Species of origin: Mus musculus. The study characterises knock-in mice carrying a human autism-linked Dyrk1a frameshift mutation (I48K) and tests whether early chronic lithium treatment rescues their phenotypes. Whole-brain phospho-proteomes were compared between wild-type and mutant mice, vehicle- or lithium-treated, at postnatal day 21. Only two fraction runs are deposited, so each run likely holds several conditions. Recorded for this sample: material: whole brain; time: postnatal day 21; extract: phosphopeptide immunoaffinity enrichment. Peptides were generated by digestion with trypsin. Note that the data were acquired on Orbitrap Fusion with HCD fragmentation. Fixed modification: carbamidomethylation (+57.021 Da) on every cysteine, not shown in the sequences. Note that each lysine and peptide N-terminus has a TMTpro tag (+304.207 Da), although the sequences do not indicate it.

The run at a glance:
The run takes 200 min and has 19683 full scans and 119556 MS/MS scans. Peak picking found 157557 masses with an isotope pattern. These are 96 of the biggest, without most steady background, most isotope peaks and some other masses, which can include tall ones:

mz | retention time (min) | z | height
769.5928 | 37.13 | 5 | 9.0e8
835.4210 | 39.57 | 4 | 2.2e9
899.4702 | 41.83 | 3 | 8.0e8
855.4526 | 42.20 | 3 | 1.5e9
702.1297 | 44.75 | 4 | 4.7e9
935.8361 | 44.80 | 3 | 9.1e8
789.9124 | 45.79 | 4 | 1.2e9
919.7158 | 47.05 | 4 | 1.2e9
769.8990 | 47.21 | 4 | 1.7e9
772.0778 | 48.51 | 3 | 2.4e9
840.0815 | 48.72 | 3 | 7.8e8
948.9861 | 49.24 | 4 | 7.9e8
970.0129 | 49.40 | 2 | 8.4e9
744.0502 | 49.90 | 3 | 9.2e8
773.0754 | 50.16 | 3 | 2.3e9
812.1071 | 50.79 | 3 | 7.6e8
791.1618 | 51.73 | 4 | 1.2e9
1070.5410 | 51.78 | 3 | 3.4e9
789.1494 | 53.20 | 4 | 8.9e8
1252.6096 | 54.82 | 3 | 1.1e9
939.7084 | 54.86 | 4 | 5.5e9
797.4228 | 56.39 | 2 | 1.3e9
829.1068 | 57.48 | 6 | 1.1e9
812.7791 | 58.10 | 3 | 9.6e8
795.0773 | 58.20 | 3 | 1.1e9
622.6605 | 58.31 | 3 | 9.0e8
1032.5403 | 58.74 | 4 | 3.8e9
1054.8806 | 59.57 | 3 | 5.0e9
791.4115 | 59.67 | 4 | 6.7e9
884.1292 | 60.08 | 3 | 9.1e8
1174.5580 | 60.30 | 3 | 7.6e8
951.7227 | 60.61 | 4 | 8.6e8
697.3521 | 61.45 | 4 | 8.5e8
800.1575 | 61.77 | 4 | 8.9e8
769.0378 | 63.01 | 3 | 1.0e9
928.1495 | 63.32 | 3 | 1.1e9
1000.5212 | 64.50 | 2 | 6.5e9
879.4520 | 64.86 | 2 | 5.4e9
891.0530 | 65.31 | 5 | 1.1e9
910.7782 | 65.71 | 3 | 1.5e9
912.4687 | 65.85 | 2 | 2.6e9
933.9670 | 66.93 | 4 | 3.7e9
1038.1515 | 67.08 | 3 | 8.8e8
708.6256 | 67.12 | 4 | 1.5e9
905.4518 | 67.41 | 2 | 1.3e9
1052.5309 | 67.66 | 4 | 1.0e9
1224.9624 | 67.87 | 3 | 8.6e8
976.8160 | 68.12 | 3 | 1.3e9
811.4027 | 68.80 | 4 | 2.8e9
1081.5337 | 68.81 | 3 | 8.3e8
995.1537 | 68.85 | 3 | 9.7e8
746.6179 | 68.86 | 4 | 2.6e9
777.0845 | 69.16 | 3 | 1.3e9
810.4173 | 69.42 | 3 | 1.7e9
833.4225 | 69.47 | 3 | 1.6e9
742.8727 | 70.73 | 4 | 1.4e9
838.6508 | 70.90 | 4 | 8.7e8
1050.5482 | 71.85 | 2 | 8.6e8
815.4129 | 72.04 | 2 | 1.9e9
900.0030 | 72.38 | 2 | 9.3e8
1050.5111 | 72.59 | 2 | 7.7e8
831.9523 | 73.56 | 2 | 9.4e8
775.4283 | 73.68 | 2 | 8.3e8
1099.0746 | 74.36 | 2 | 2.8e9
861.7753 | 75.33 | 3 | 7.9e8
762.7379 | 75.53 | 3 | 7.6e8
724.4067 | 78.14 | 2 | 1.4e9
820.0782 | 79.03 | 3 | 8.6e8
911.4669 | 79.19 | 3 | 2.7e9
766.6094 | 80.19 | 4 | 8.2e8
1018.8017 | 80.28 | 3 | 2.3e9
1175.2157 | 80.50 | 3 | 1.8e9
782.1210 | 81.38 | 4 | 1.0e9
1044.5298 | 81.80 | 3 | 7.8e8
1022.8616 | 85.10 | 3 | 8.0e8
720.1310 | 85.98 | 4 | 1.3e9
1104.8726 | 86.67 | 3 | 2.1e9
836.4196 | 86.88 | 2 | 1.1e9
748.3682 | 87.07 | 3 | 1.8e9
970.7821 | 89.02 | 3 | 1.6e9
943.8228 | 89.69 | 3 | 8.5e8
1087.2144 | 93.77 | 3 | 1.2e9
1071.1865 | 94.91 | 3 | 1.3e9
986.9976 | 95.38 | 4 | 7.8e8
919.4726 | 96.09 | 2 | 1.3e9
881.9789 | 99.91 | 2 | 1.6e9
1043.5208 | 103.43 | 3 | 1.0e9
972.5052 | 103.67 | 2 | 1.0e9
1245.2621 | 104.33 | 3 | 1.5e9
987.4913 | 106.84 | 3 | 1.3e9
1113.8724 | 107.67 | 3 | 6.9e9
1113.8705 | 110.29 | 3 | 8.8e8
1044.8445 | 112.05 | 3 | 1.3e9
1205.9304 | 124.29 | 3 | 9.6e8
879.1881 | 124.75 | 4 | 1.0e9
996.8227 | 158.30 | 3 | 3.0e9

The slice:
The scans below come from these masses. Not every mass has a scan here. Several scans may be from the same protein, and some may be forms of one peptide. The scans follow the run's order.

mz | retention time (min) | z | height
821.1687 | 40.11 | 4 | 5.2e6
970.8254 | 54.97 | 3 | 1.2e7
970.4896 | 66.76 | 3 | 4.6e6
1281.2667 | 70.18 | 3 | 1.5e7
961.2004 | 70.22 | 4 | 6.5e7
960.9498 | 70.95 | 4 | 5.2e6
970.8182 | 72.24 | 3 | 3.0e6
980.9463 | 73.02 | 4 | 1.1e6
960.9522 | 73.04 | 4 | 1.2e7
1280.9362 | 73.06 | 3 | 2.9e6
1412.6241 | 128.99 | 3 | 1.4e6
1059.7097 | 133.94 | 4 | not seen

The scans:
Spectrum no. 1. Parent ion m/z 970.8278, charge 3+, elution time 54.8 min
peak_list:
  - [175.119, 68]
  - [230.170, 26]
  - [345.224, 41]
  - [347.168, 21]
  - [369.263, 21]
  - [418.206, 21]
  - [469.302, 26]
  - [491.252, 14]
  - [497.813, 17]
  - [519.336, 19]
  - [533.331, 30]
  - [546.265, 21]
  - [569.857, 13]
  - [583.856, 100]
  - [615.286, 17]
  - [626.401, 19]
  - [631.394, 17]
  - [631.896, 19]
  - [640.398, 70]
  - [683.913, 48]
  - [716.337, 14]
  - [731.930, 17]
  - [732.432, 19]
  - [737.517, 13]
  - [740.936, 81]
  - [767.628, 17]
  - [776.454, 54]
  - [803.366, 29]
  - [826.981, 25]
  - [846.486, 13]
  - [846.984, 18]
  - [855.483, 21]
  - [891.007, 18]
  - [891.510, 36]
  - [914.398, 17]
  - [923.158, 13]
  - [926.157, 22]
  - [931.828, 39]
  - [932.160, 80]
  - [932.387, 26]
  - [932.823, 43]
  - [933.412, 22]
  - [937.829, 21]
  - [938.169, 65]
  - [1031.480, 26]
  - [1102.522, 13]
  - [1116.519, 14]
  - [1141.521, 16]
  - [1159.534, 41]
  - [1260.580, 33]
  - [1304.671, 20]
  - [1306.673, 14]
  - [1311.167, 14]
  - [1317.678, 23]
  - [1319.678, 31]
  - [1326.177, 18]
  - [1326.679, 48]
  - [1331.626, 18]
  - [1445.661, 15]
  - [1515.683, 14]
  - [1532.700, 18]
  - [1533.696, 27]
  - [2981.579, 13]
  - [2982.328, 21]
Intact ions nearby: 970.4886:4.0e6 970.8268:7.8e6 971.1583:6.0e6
Fragment assignments:
- y1, 175.119
- y3, 347.168
- y4, 418.206
- y5, 546.265
- b1, 737.517
- b1^2+, 369.263
- b3^2+, 469.302
- b4^2+, 497.813
- b5^2+, 533.331
- b6^2+, 583.856
- b7^2+, 640.398
- b8^2+, 683.913
- b9^2+, 740.936
- b10^2+, 776.454
- b11^2+, 826.981
- b12^2+, 855.483
- b13^2+, 891.007
- y6-H3PO4, 615.286
- y7-H3PO4, 716.337
- y8-H3PO4, 803.366
- y10-H3PO4, 1031.480
- y11-H3PO4, 1102.522
- y12-H3PO4, 1159.534
- y13-H3PO4, 1260.580
- y14-H3PO4, 1331.626
- y15-H3PO4, 1445.661
- y16-H3PO4, 1532.700
- y18-NH3^2+, 914.398
- b7-H2O^2+, 631.394
- b9-H2O^2+, 731.930
- b12-H2O^2+, 846.486
- precursor-H3PO4^3+, 937.829
- b7-H2O^2+ iso1, 631.896
- b9-H2O^2+ iso1, 732.432
- b12-H2O^2+ iso1, 846.984
- b13^2+ iso1, 891.510
- precursor-H3PO4^3+ iso1, 938.169
- y16-H3PO4 iso1, 1533.696
Sequence: KAEGATLSNATGAVESTS[Phospho]QAGDR with an M+1 precursor, 95%
From: Protein kinase C and casein kinase substrate in neurons protein 1 (Pacsin1, Q61644)

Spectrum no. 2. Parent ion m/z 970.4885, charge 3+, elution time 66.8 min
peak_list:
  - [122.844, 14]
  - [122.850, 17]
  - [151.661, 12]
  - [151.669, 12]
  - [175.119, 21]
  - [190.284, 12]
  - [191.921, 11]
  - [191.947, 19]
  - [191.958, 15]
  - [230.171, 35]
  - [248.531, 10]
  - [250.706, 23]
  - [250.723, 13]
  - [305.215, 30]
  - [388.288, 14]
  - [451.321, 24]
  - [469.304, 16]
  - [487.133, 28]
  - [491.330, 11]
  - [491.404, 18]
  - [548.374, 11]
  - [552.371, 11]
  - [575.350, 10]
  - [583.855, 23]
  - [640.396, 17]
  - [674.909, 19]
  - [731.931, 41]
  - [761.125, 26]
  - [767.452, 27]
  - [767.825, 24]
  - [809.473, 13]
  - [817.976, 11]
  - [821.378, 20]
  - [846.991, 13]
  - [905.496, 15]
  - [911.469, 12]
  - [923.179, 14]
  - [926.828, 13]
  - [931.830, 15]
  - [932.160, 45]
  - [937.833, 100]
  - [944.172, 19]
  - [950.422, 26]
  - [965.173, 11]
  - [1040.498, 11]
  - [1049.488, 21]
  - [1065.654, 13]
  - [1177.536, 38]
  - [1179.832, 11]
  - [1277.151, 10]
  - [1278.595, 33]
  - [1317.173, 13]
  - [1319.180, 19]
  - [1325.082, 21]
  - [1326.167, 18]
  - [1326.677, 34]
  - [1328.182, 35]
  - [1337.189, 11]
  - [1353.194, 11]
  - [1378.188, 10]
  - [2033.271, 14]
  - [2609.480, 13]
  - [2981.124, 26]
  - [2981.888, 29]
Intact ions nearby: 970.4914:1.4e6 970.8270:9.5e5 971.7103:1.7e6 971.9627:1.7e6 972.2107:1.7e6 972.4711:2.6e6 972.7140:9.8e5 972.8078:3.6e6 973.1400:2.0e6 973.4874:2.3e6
Fragment assignments:
- y1, 175.119
- y8, 821.378
- y9, 950.422
- y10, 1049.488
- y12, 1177.536
- y13, 1278.595
- b3^2+, 469.304
- b5, 1065.654
- b6^2+, 583.855
- b7^2+, 640.396
- b6-NH3^2+, 575.350
- b8-H3PO4^2+, 674.909
- b9-H3PO4^2+, 731.931
- b10-H3PO4^2+, 767.452
- b11-H3PO4^2+, 817.976
- b22-H3PO4^2+, 1319.180
- precursor-H3PO4^3+, 937.833
- whole tag, 305.215
Sequence: KAEGATLS[Phospho]NATGAVESTSQAGDR, 99%
From: Protein kinase C and casein kinase substrate in neurons protein 1 (Pacsin1, Q61644)

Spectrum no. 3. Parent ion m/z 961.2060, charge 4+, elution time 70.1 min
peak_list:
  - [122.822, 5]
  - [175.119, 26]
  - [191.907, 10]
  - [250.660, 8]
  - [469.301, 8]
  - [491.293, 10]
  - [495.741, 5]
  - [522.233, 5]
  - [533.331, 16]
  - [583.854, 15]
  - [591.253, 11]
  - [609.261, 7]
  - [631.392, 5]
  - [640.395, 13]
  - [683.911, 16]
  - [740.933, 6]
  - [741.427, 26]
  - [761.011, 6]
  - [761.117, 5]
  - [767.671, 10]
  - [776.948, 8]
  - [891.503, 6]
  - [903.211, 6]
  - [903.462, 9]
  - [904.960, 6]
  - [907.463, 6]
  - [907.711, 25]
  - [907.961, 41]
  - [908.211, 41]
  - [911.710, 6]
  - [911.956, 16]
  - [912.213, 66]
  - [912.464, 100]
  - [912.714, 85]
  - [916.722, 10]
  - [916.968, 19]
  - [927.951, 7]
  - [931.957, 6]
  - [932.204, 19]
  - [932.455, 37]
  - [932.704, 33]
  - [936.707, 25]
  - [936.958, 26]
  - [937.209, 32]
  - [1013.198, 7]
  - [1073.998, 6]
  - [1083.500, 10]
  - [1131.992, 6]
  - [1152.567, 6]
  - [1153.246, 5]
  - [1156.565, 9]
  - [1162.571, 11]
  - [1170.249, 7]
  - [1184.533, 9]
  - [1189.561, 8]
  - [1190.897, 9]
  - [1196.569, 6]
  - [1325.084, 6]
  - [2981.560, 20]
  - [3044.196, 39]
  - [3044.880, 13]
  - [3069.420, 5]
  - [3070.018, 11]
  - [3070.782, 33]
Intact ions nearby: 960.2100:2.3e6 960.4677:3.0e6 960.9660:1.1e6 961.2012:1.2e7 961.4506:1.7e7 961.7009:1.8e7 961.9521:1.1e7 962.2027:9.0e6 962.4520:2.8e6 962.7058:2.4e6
Fragment assignments:
- y1, 175.119
- b3^2+, 469.301
- b5^2+, 533.331
- b6^2+, 583.854
- b7^2+, 640.395
- b8^2+, 683.911
- b9^2+, 740.933
- y4-H3PO4, 522.233
- y5-H3PO4, 609.261
- y22-H3PO4^2+, 1131.992
- b7-H2O^2+, 631.392
Sequence: KAEGATLSNATGAVESTSQAGDRGS[Phospho]VSS[Phospho]YDR with an M+1 precursor, 15%; else KAEGATLSNATGAVES[Phospho]TSQAGDRGSVSS[Phospho]YDR with an M+1 precursor, 15%; else KAEGATLSNATGAVESTS[Phospho]QAGDRGSVSS[Phospho]YDR with an M+1 precursor, 15%; else KAEGATLSNAT[Phospho]GAVESTSQAGDRGSVSS[Phospho]YDR with an M+1 precursor, 10%
From: Protein kinase C and casein kinase substrate in neurons protein 1 (Pacsin1, Q61644), if the peptide is right

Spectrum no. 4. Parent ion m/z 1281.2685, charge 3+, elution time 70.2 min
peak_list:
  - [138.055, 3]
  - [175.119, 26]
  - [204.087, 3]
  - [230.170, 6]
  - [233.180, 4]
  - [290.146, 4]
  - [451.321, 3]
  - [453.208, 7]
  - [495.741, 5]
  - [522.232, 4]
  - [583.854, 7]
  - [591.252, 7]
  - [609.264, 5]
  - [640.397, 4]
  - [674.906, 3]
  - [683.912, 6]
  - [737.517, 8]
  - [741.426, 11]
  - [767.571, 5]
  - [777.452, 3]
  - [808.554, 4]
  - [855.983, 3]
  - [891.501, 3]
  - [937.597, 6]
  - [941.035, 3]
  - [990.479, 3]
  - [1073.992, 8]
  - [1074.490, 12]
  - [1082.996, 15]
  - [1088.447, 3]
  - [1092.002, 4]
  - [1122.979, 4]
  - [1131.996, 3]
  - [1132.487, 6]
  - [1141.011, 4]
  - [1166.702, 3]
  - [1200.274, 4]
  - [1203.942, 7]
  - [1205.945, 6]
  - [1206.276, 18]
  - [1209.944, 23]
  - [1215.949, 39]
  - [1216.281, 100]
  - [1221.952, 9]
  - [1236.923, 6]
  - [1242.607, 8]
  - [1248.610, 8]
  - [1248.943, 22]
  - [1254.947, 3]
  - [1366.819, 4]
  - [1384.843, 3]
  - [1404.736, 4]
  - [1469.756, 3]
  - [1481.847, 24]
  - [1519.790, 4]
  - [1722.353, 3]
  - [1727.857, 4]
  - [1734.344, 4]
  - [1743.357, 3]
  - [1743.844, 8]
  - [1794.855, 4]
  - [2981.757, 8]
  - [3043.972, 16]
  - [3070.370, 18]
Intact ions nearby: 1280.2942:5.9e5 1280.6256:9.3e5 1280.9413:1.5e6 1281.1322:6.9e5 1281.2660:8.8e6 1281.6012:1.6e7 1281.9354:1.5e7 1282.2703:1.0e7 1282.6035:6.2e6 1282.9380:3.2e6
Against scan 2, the neutral mass is about 932.34 Da heavier. Shared peaks include scan 2's b6^2+, b7^2+ and y1.
Fragment assignments:
- y1, 175.119
- y2, 290.146
- y3, 453.208
- b1, 737.517
- b2, 808.554
- b3, 937.597
- b6, 1166.702
- b6^2+, 583.854
- b7^2+, 640.397
- b8, 1366.819
- b8^2+, 683.912
- b9, 1481.847
- b9^2+, 741.426
- y4-H3PO4, 522.232
- y5-H3PO4, 609.264
- y9-H2O, 1088.447
- b8-H2O^2+, 674.906
- b25-H3PO4^2+, 1469.756
- precursor-H3PO4^3+, 1248.610
- precursor-H3PO4^3+ iso1, 1248.943
Sequence: KAEGATLSN[Deamidated]AT[Phospho]GAVESTSQAGDRGSVSS[Phospho]YDR, 90%
From: Protein kinase C and casein kinase substrate in neurons protein 1 (Pacsin1, Q61644)

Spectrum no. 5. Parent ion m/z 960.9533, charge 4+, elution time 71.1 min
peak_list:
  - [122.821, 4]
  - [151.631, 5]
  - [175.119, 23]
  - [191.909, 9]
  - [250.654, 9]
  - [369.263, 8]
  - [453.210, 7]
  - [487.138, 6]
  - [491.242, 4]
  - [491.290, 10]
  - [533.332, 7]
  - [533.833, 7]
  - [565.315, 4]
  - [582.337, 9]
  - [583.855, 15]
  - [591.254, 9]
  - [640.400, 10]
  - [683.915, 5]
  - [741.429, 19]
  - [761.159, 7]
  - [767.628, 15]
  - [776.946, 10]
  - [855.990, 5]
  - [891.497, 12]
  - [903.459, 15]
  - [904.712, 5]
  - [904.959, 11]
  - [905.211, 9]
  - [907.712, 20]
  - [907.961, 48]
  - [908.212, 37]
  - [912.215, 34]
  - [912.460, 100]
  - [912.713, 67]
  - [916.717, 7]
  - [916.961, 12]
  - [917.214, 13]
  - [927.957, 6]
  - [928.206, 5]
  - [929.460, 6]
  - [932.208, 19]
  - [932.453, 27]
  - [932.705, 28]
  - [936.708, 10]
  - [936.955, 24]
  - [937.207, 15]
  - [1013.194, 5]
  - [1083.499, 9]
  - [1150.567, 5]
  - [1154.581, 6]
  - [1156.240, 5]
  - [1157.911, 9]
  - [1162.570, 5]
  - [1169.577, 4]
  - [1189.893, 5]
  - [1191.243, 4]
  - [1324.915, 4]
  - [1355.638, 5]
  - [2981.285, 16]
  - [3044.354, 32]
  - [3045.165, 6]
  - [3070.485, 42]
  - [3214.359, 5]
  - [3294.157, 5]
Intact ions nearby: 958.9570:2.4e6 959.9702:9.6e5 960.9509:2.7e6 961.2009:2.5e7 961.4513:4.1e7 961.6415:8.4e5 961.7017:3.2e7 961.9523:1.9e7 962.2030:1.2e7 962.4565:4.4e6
Fragment assignments: none made
Sequence: not identified

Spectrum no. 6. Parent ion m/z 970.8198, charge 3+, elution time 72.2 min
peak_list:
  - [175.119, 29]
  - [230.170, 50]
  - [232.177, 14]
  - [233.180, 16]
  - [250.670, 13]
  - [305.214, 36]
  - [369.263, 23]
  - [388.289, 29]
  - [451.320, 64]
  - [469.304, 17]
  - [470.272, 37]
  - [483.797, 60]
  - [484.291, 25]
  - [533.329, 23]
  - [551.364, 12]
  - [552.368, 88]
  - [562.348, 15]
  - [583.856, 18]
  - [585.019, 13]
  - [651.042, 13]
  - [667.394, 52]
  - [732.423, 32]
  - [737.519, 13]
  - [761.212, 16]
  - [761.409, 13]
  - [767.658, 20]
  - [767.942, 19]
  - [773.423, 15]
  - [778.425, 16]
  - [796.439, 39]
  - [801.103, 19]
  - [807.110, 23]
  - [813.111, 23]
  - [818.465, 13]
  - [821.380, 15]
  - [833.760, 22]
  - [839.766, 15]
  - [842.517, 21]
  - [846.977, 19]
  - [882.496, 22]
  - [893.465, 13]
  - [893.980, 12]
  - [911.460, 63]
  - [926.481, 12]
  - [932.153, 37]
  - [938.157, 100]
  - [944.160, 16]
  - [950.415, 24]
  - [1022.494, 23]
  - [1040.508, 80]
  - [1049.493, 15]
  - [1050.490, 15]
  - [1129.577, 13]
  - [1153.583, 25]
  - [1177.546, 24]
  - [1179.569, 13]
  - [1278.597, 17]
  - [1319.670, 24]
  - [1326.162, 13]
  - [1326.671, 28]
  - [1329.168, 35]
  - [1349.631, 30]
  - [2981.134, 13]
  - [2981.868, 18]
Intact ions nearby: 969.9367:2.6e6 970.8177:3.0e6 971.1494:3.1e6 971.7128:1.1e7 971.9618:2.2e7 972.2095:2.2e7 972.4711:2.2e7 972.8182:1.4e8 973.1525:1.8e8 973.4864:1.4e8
Compared with scan 2, this peptide measures about 0.99 Da heavier. The peaks in common include scan 2's b3^2+, b6^2+, y1, y8, y9, y10, y12 and y13.
Fragment assignments:
- y1, 175.119
- y8, 821.380
- y9, 950.415
- y10, 1049.493
- y12, 1177.546
- y13, 1278.597
- y14, 1349.631
- b1, 737.519
- b1^2+, 369.263
- b3^2+, 469.304
- b5^2+, 533.329
- b6^2+, 583.856
- b9-H3PO4^2+, 732.423
- b10-H3PO4^2+, 767.942
- b11-H3PO4^2+, 818.465
- b12-H3PO4^2+, 846.977
- b13-H3PO4^2+, 882.496
- b22-H3PO4^2+, 1319.670
- precursor-H3PO4^3+, 938.157
- whole tag, 305.214
- y10 iso1, 1050.490
Sequence: KAEGATLS[Phospho]N[Deamidated]ATGAVESTSQAGDR, 90%
From: Protein kinase C and casein kinase substrate in neurons protein 1 (Pacsin1, Q61644)

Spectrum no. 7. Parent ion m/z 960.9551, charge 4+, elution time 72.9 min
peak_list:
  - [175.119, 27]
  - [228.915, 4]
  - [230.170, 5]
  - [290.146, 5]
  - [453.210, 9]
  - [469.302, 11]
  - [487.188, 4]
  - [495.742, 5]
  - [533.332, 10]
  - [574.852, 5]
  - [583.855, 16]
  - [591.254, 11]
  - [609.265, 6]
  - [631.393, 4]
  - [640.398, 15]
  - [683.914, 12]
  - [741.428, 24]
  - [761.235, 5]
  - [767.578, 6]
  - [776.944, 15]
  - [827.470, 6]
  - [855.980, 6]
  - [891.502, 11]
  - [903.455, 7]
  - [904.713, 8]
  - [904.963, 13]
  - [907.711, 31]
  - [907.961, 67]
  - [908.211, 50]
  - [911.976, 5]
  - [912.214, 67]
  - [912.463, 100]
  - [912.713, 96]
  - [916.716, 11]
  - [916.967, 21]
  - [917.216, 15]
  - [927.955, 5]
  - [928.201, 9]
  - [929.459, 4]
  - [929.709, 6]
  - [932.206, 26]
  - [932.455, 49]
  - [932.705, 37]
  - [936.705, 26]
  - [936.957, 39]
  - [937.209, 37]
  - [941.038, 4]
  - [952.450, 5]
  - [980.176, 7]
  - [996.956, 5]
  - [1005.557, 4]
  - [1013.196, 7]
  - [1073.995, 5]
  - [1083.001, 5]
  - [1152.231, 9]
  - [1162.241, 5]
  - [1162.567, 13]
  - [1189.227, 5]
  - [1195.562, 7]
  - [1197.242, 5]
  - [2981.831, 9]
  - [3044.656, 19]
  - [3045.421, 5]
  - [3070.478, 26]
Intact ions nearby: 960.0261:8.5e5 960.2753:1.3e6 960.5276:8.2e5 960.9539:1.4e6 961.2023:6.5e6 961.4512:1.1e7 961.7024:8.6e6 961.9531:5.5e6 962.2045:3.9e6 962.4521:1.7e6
Fragment assignments:
- y1, 175.119
- y2, 290.146
- y3, 453.210
- b3^2+, 469.302
- b5^2+, 533.332
- b6^2+, 583.855
- b7^2+, 640.398
- b8^2+, 683.914
- y5-H3PO4, 609.265
- b6-H2O^2+, 574.852
- b7-H2O^2+, 631.393
Sequence: KAEGATLSNATGAVES[Phospho]TSQAGDRGSVSS[Phospho]YDR, 10%; else KAEGATLSNATGAVESTS[Phospho]QAGDRGSVSS[Phospho]YDR, 10%; else KAEGATLSNATGAVESTSQAGDRGS[Phospho]VSS[Phospho]YDR, 10%; else KAEGATLSNATGAVES[Phospho]TSQAGDRGSVS[Phospho]SYDR, 10%
From: Protein kinase C and casein kinase substrate in neurons protein 1 (Pacsin1, Q61644), if the peptide is right

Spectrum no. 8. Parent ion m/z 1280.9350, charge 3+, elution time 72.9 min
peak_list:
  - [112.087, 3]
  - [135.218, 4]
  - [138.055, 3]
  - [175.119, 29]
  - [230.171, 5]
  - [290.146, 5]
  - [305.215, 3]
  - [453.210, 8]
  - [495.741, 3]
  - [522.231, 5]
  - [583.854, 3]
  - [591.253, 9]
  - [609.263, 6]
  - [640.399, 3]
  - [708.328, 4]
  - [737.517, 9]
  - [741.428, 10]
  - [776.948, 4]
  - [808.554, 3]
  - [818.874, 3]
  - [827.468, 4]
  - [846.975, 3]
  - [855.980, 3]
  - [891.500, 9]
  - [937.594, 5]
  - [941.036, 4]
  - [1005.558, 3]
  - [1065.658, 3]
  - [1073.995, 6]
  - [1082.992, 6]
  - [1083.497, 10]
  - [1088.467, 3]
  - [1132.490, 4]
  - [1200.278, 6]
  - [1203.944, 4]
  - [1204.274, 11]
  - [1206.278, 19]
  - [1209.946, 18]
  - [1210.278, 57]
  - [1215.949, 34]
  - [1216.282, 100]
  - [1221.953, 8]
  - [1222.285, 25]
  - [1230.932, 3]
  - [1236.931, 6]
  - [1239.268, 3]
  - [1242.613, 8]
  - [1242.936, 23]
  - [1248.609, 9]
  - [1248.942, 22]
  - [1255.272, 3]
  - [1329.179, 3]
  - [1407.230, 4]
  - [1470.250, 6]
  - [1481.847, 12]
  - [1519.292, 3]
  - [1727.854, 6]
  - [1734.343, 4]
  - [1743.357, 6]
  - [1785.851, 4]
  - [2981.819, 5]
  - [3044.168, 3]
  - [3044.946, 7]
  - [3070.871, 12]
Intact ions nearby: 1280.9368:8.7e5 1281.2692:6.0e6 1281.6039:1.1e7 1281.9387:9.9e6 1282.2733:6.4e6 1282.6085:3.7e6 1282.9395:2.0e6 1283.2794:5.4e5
Fragment assignments:
- y1, 175.119
- y2, 290.146
- y3, 453.210
- b1, 737.517
- b2, 808.554
- b3, 937.594
- b5, 1065.658
- b6^2+, 583.854
- b7^2+, 640.399
- y4-H3PO4, 522.231
- y5-H3PO4, 609.263
- y6-H3PO4, 708.328
- b12-NH3^2+, 846.975
- R-NH3 immonium, 112.087
- whole tag, 305.215
Sequence: KAEGATLSNATGAVESTSQAGDRGS[Phospho]VSS[Phospho]YDR, 30%; else KAEGATLS[Phospho]NATGAVESTSQAGDRGSVSS[Phospho]YDR, 20%; else KAEGATLSNATGAVES[Phospho]TSQAGDRGSVSS[Phospho]YDR, 10%; else KAEGATLSNATGAVESTS[Phospho]QAGDRGSVSS[Phospho]YDR, 10%
From: Protein kinase C and casein kinase substrate in neurons protein 1 (Pacsin1, Q61644), if the peptide is right

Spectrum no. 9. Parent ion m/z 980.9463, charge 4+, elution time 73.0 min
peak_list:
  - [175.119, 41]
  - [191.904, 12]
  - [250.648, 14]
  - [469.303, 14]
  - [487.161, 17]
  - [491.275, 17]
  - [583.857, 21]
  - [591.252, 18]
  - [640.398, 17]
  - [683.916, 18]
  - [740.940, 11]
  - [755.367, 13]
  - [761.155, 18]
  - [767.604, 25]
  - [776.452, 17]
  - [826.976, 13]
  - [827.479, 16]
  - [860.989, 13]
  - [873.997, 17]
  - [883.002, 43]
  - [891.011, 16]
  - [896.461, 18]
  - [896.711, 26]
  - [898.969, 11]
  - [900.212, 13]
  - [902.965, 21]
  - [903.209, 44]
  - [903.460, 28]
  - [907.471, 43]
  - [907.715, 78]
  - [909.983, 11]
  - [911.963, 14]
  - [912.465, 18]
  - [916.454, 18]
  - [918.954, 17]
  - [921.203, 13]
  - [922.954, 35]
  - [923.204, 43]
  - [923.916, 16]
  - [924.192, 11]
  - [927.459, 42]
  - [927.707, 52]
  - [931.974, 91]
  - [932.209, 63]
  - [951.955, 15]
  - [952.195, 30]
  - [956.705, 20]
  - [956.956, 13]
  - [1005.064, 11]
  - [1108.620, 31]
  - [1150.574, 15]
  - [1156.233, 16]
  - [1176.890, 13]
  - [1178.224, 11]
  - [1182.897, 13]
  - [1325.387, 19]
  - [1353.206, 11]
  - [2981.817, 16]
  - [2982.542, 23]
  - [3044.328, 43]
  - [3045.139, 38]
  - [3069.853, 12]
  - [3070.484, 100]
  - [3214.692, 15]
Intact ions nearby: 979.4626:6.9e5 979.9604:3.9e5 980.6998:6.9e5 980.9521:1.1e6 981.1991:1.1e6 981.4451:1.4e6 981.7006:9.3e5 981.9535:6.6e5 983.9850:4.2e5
Fragment assignments:
- y1, 175.119
- b3^2+, 469.303
- b6^2+, 583.857
- b7^2+, 640.398
- b8^2+, 683.916
- b9^2+, 740.940
- b10^2+, 776.452
- b11^2+, 826.976
- b13^2+, 891.011
- b15^2+, 1005.064
- b11^2+ iso1, 827.479
Sequence: KAEGATLSNATGAVESTSQAGDRGS[Phospho]VS[Phospho]S[Phospho]YDR, 10%; else KAEGATLSNATGAVESTSQAGDRGSVS[Phospho]S[Phospho]Y[Phospho]DR, 10%; else KAEGATLSNATGAVESTS[Phospho]QAGDRGSVS[Phospho]S[Phospho]YDR, 5%; else KAEGATLSNATGAVES[Phospho]TSQAGDRGSVS[Phospho]S[Phospho]YDR, 5%
From: Protein kinase C and casein kinase substrate in neurons protein 1 (Pacsin1, Q61644), if the peptide is right

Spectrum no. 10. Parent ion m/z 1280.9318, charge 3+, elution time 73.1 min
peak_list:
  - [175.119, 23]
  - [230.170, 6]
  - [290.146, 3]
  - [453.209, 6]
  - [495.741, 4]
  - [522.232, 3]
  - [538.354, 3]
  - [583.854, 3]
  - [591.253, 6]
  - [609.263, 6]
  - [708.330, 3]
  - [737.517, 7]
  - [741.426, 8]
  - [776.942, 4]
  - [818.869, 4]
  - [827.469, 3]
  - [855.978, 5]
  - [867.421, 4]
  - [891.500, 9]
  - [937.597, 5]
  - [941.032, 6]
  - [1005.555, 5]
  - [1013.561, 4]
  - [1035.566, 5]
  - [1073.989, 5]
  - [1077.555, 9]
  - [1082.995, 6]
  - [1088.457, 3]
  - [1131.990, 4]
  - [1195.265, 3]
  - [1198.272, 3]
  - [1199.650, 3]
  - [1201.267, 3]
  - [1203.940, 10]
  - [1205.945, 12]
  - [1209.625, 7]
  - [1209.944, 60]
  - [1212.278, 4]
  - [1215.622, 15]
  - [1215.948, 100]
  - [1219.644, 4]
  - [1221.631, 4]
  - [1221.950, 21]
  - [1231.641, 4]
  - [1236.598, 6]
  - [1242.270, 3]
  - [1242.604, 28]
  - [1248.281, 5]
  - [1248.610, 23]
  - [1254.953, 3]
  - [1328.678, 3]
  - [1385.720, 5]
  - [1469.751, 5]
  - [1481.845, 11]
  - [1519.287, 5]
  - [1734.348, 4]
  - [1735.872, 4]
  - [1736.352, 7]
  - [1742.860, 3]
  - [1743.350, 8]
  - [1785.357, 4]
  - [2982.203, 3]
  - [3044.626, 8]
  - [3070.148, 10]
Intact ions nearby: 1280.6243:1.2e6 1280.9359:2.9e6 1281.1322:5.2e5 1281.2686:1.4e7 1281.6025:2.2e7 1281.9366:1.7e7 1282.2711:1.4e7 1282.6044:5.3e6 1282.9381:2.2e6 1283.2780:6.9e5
Fragment assignments:
- y1, 175.119
- y2, 290.146
- y3, 453.209
- b1, 737.517
- b3, 937.597
- b6^2+, 583.854
- y4-H3PO4, 522.232
- y5-H3PO4, 609.263
- y6-H3PO4, 708.330
- y9-H3PO4, 1088.457
- y22-H3PO4^2+, 1131.990
- precursor-H3PO4^3+, 1248.281
Sequence: KAEGATLSNATGAVESTSQAGDRGS[Phospho]VSS[Phospho]YDR, 45%; else KAEGATLSNATGAVES[Phospho]TSQAGDRGSVSS[Phospho]YDR, 10%; else KAEGATLSNATGAVESTS[Phospho]QAGDRGSVSS[Phospho]YDR, 10%; else KAEGATLSNAT[Phospho]GAVESTSQAGDRGSVSS[Phospho]YDR, 5%
From: Protein kinase C and casein kinase substrate in neurons protein 1 (Pacsin1, Q61644), if the peptide is right

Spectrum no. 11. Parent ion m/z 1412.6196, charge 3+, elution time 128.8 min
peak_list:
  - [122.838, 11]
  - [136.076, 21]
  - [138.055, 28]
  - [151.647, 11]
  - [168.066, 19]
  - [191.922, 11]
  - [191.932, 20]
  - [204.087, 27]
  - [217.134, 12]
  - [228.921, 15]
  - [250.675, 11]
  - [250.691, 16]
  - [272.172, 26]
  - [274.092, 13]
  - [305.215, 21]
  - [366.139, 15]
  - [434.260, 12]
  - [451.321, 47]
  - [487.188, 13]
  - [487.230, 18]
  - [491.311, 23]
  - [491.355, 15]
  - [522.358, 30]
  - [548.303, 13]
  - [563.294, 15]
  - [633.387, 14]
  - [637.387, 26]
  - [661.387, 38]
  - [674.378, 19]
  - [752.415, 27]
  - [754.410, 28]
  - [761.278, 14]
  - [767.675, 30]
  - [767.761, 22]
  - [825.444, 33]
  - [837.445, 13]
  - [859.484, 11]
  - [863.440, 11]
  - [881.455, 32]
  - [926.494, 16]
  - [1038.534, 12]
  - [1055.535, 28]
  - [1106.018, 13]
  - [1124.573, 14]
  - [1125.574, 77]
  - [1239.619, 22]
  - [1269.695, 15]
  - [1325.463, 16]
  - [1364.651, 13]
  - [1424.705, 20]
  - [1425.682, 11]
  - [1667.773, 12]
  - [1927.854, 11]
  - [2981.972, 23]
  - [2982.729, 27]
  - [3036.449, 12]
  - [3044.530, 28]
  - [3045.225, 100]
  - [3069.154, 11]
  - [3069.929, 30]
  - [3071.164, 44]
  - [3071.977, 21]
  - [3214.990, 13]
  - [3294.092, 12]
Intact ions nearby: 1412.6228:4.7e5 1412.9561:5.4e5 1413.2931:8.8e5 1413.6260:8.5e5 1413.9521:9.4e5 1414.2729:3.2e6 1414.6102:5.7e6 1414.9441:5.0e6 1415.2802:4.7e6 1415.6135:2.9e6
Fragment assignments:
- y1, 451.321
- y2, 522.358
- y3, 637.387
- y4, 752.415
- y5, 881.455
- y7, 1125.574
- y7^2+, 563.294
- y8, 1239.619
- y11, 1424.705
- y19^2+, 1106.018
- b4, 754.410
- b5, 825.444
- b6, 926.494
- b7, 1055.535
- y5-H2O, 863.440
- Y immonium, 136.076
- whole tag, 305.215
Sequence: GQTYATEWS[Phospho]DDESGNPFGGNEANGGANPFEDDAK, 60%; else GQTYATEWSDDES[Phospho]GNPFGGNEANGGANPFEDDAK, 25%
From: Protein kinase C and casein kinase substrate in neurons protein 1 (Pacsin1, Q61644)

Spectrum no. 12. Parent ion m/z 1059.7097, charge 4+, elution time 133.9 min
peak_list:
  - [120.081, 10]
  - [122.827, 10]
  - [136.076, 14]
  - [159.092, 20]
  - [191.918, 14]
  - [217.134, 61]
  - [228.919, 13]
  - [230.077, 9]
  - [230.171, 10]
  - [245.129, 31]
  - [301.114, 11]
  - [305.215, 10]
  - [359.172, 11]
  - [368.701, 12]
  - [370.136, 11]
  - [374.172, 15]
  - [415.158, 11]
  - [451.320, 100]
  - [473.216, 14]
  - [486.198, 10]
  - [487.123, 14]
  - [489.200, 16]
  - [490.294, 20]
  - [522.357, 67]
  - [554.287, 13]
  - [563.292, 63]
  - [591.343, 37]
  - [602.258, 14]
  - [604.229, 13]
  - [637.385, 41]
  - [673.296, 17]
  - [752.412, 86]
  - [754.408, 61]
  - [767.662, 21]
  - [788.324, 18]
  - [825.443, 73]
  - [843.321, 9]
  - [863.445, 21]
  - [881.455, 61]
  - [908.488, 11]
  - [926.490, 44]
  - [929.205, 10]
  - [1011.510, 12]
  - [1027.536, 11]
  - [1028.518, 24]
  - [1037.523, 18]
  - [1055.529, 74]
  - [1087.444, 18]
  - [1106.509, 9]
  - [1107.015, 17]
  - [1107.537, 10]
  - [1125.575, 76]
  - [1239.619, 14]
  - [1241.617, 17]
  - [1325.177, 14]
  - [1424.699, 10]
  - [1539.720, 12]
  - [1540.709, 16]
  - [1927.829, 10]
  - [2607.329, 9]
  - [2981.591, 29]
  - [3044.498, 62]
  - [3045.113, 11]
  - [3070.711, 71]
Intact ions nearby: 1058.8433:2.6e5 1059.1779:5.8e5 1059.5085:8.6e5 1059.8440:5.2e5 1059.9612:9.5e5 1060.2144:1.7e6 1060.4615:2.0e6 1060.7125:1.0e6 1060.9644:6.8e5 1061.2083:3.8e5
Fragment assignments:
- y1, 451.320
- y2, 522.357
- y3, 637.385
- y4, 752.412
- y5, 881.455
- y6, 1028.518
- y7, 1125.575
- y7^2+, 563.292
- y8, 1239.619
- y11, 1424.699
- b2, 490.294
- b3, 591.343
- b4, 754.408
- b5, 825.443
- b6, 926.490
- b7, 1055.529
- b8, 1241.617
- y5-H2O, 863.445
- y7-H2O^2+, 554.287
- b6-H2O, 908.488
- b7-H2O, 1037.523
- b15-H3PO4, 1927.829
- a7, 1027.536
- int(PF-CO), 217.134
- int(PF), 245.129
- int(GNE), 301.114
- int(NPF), 359.172
- int(PFE), 374.172
- int(PFGGN), 473.216
- int(PFED), 489.200
- int(PFGGNE), 602.258
- int(PFEDD), 604.229
- F immonium, 120.081
- Y immonium, 136.076
- W immonium, 159.092
- whole tag, 305.215
Sequence: GQTYATEWS[Phospho]DDESGNPFGGNEANGGANPFEDDAK, 80%; else GQTYATEWSDDES[Phospho]GNPFGGNEANGGANPFEDDAK, 20%
From: Protein kinase C and casein kinase substrate in neurons protein 1 (Pacsin1, Q61644)

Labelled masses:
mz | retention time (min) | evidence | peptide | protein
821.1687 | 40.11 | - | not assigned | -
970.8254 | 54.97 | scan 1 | KAEGATLSNATGAVESTS[Phospho]QAGDR with an M+1 precursor | Pacsin1
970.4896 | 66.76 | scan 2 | KAEGATLS[Phospho]NATGAVESTSQAGDR | Pacsin1
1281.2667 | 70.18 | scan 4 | KAEGATLSN[Deamidated]AT[Phospho]GAVESTSQAGDRGSVSS[Phospho]YDR | Pacsin1
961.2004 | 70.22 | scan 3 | KAEGATLSNATGAVESTSQAGDRGS[Phospho]VSS[Phospho]YDR with an M+1 precursor (only a guess) | Pacsin1, if the peptide is right
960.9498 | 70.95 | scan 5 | not assigned | -
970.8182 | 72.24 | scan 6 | KAEGATLS[Phospho]N[Deamidated]ATGAVESTSQAGDR | Pacsin1
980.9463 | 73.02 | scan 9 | KAEGATLSNATGAVESTSQAGDRGS[Phospho]VS[Phospho]S[Phospho]YDR (only a guess) | Pacsin1, if the peptide is right
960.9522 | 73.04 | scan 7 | KAEGATLSNATGAVES[Phospho]TSQAGDRGSVSS[Phospho]YDR (only a guess) | Pacsin1, if the peptide is right
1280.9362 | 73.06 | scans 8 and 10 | KAEGATLSNATGAVESTSQAGDRGS[Phospho]VSS[Phospho]YDR (only a guess) | Pacsin1, if the peptide is right
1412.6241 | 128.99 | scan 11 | GQTYATEWS[Phospho]DDESGNPFGGNEANGGANPFEDDAK (site uncertain) | Pacsin1
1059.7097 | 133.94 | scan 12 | GQTYATEWS[Phospho]DDESGNPFGGNEANGGANPFEDDAK (site uncertain) | Pacsin1

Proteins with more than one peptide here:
- Scans 1, 2, 4, 6, 11 and 12: 3 peptides of Protein kinase C and casein kinase substrate in neurons protein 1 (Pacsin1, Q61644). These scans cover residues 319-383 of its 441 residues. Scans 3, 7, 8, 9 and 10 may belong here too.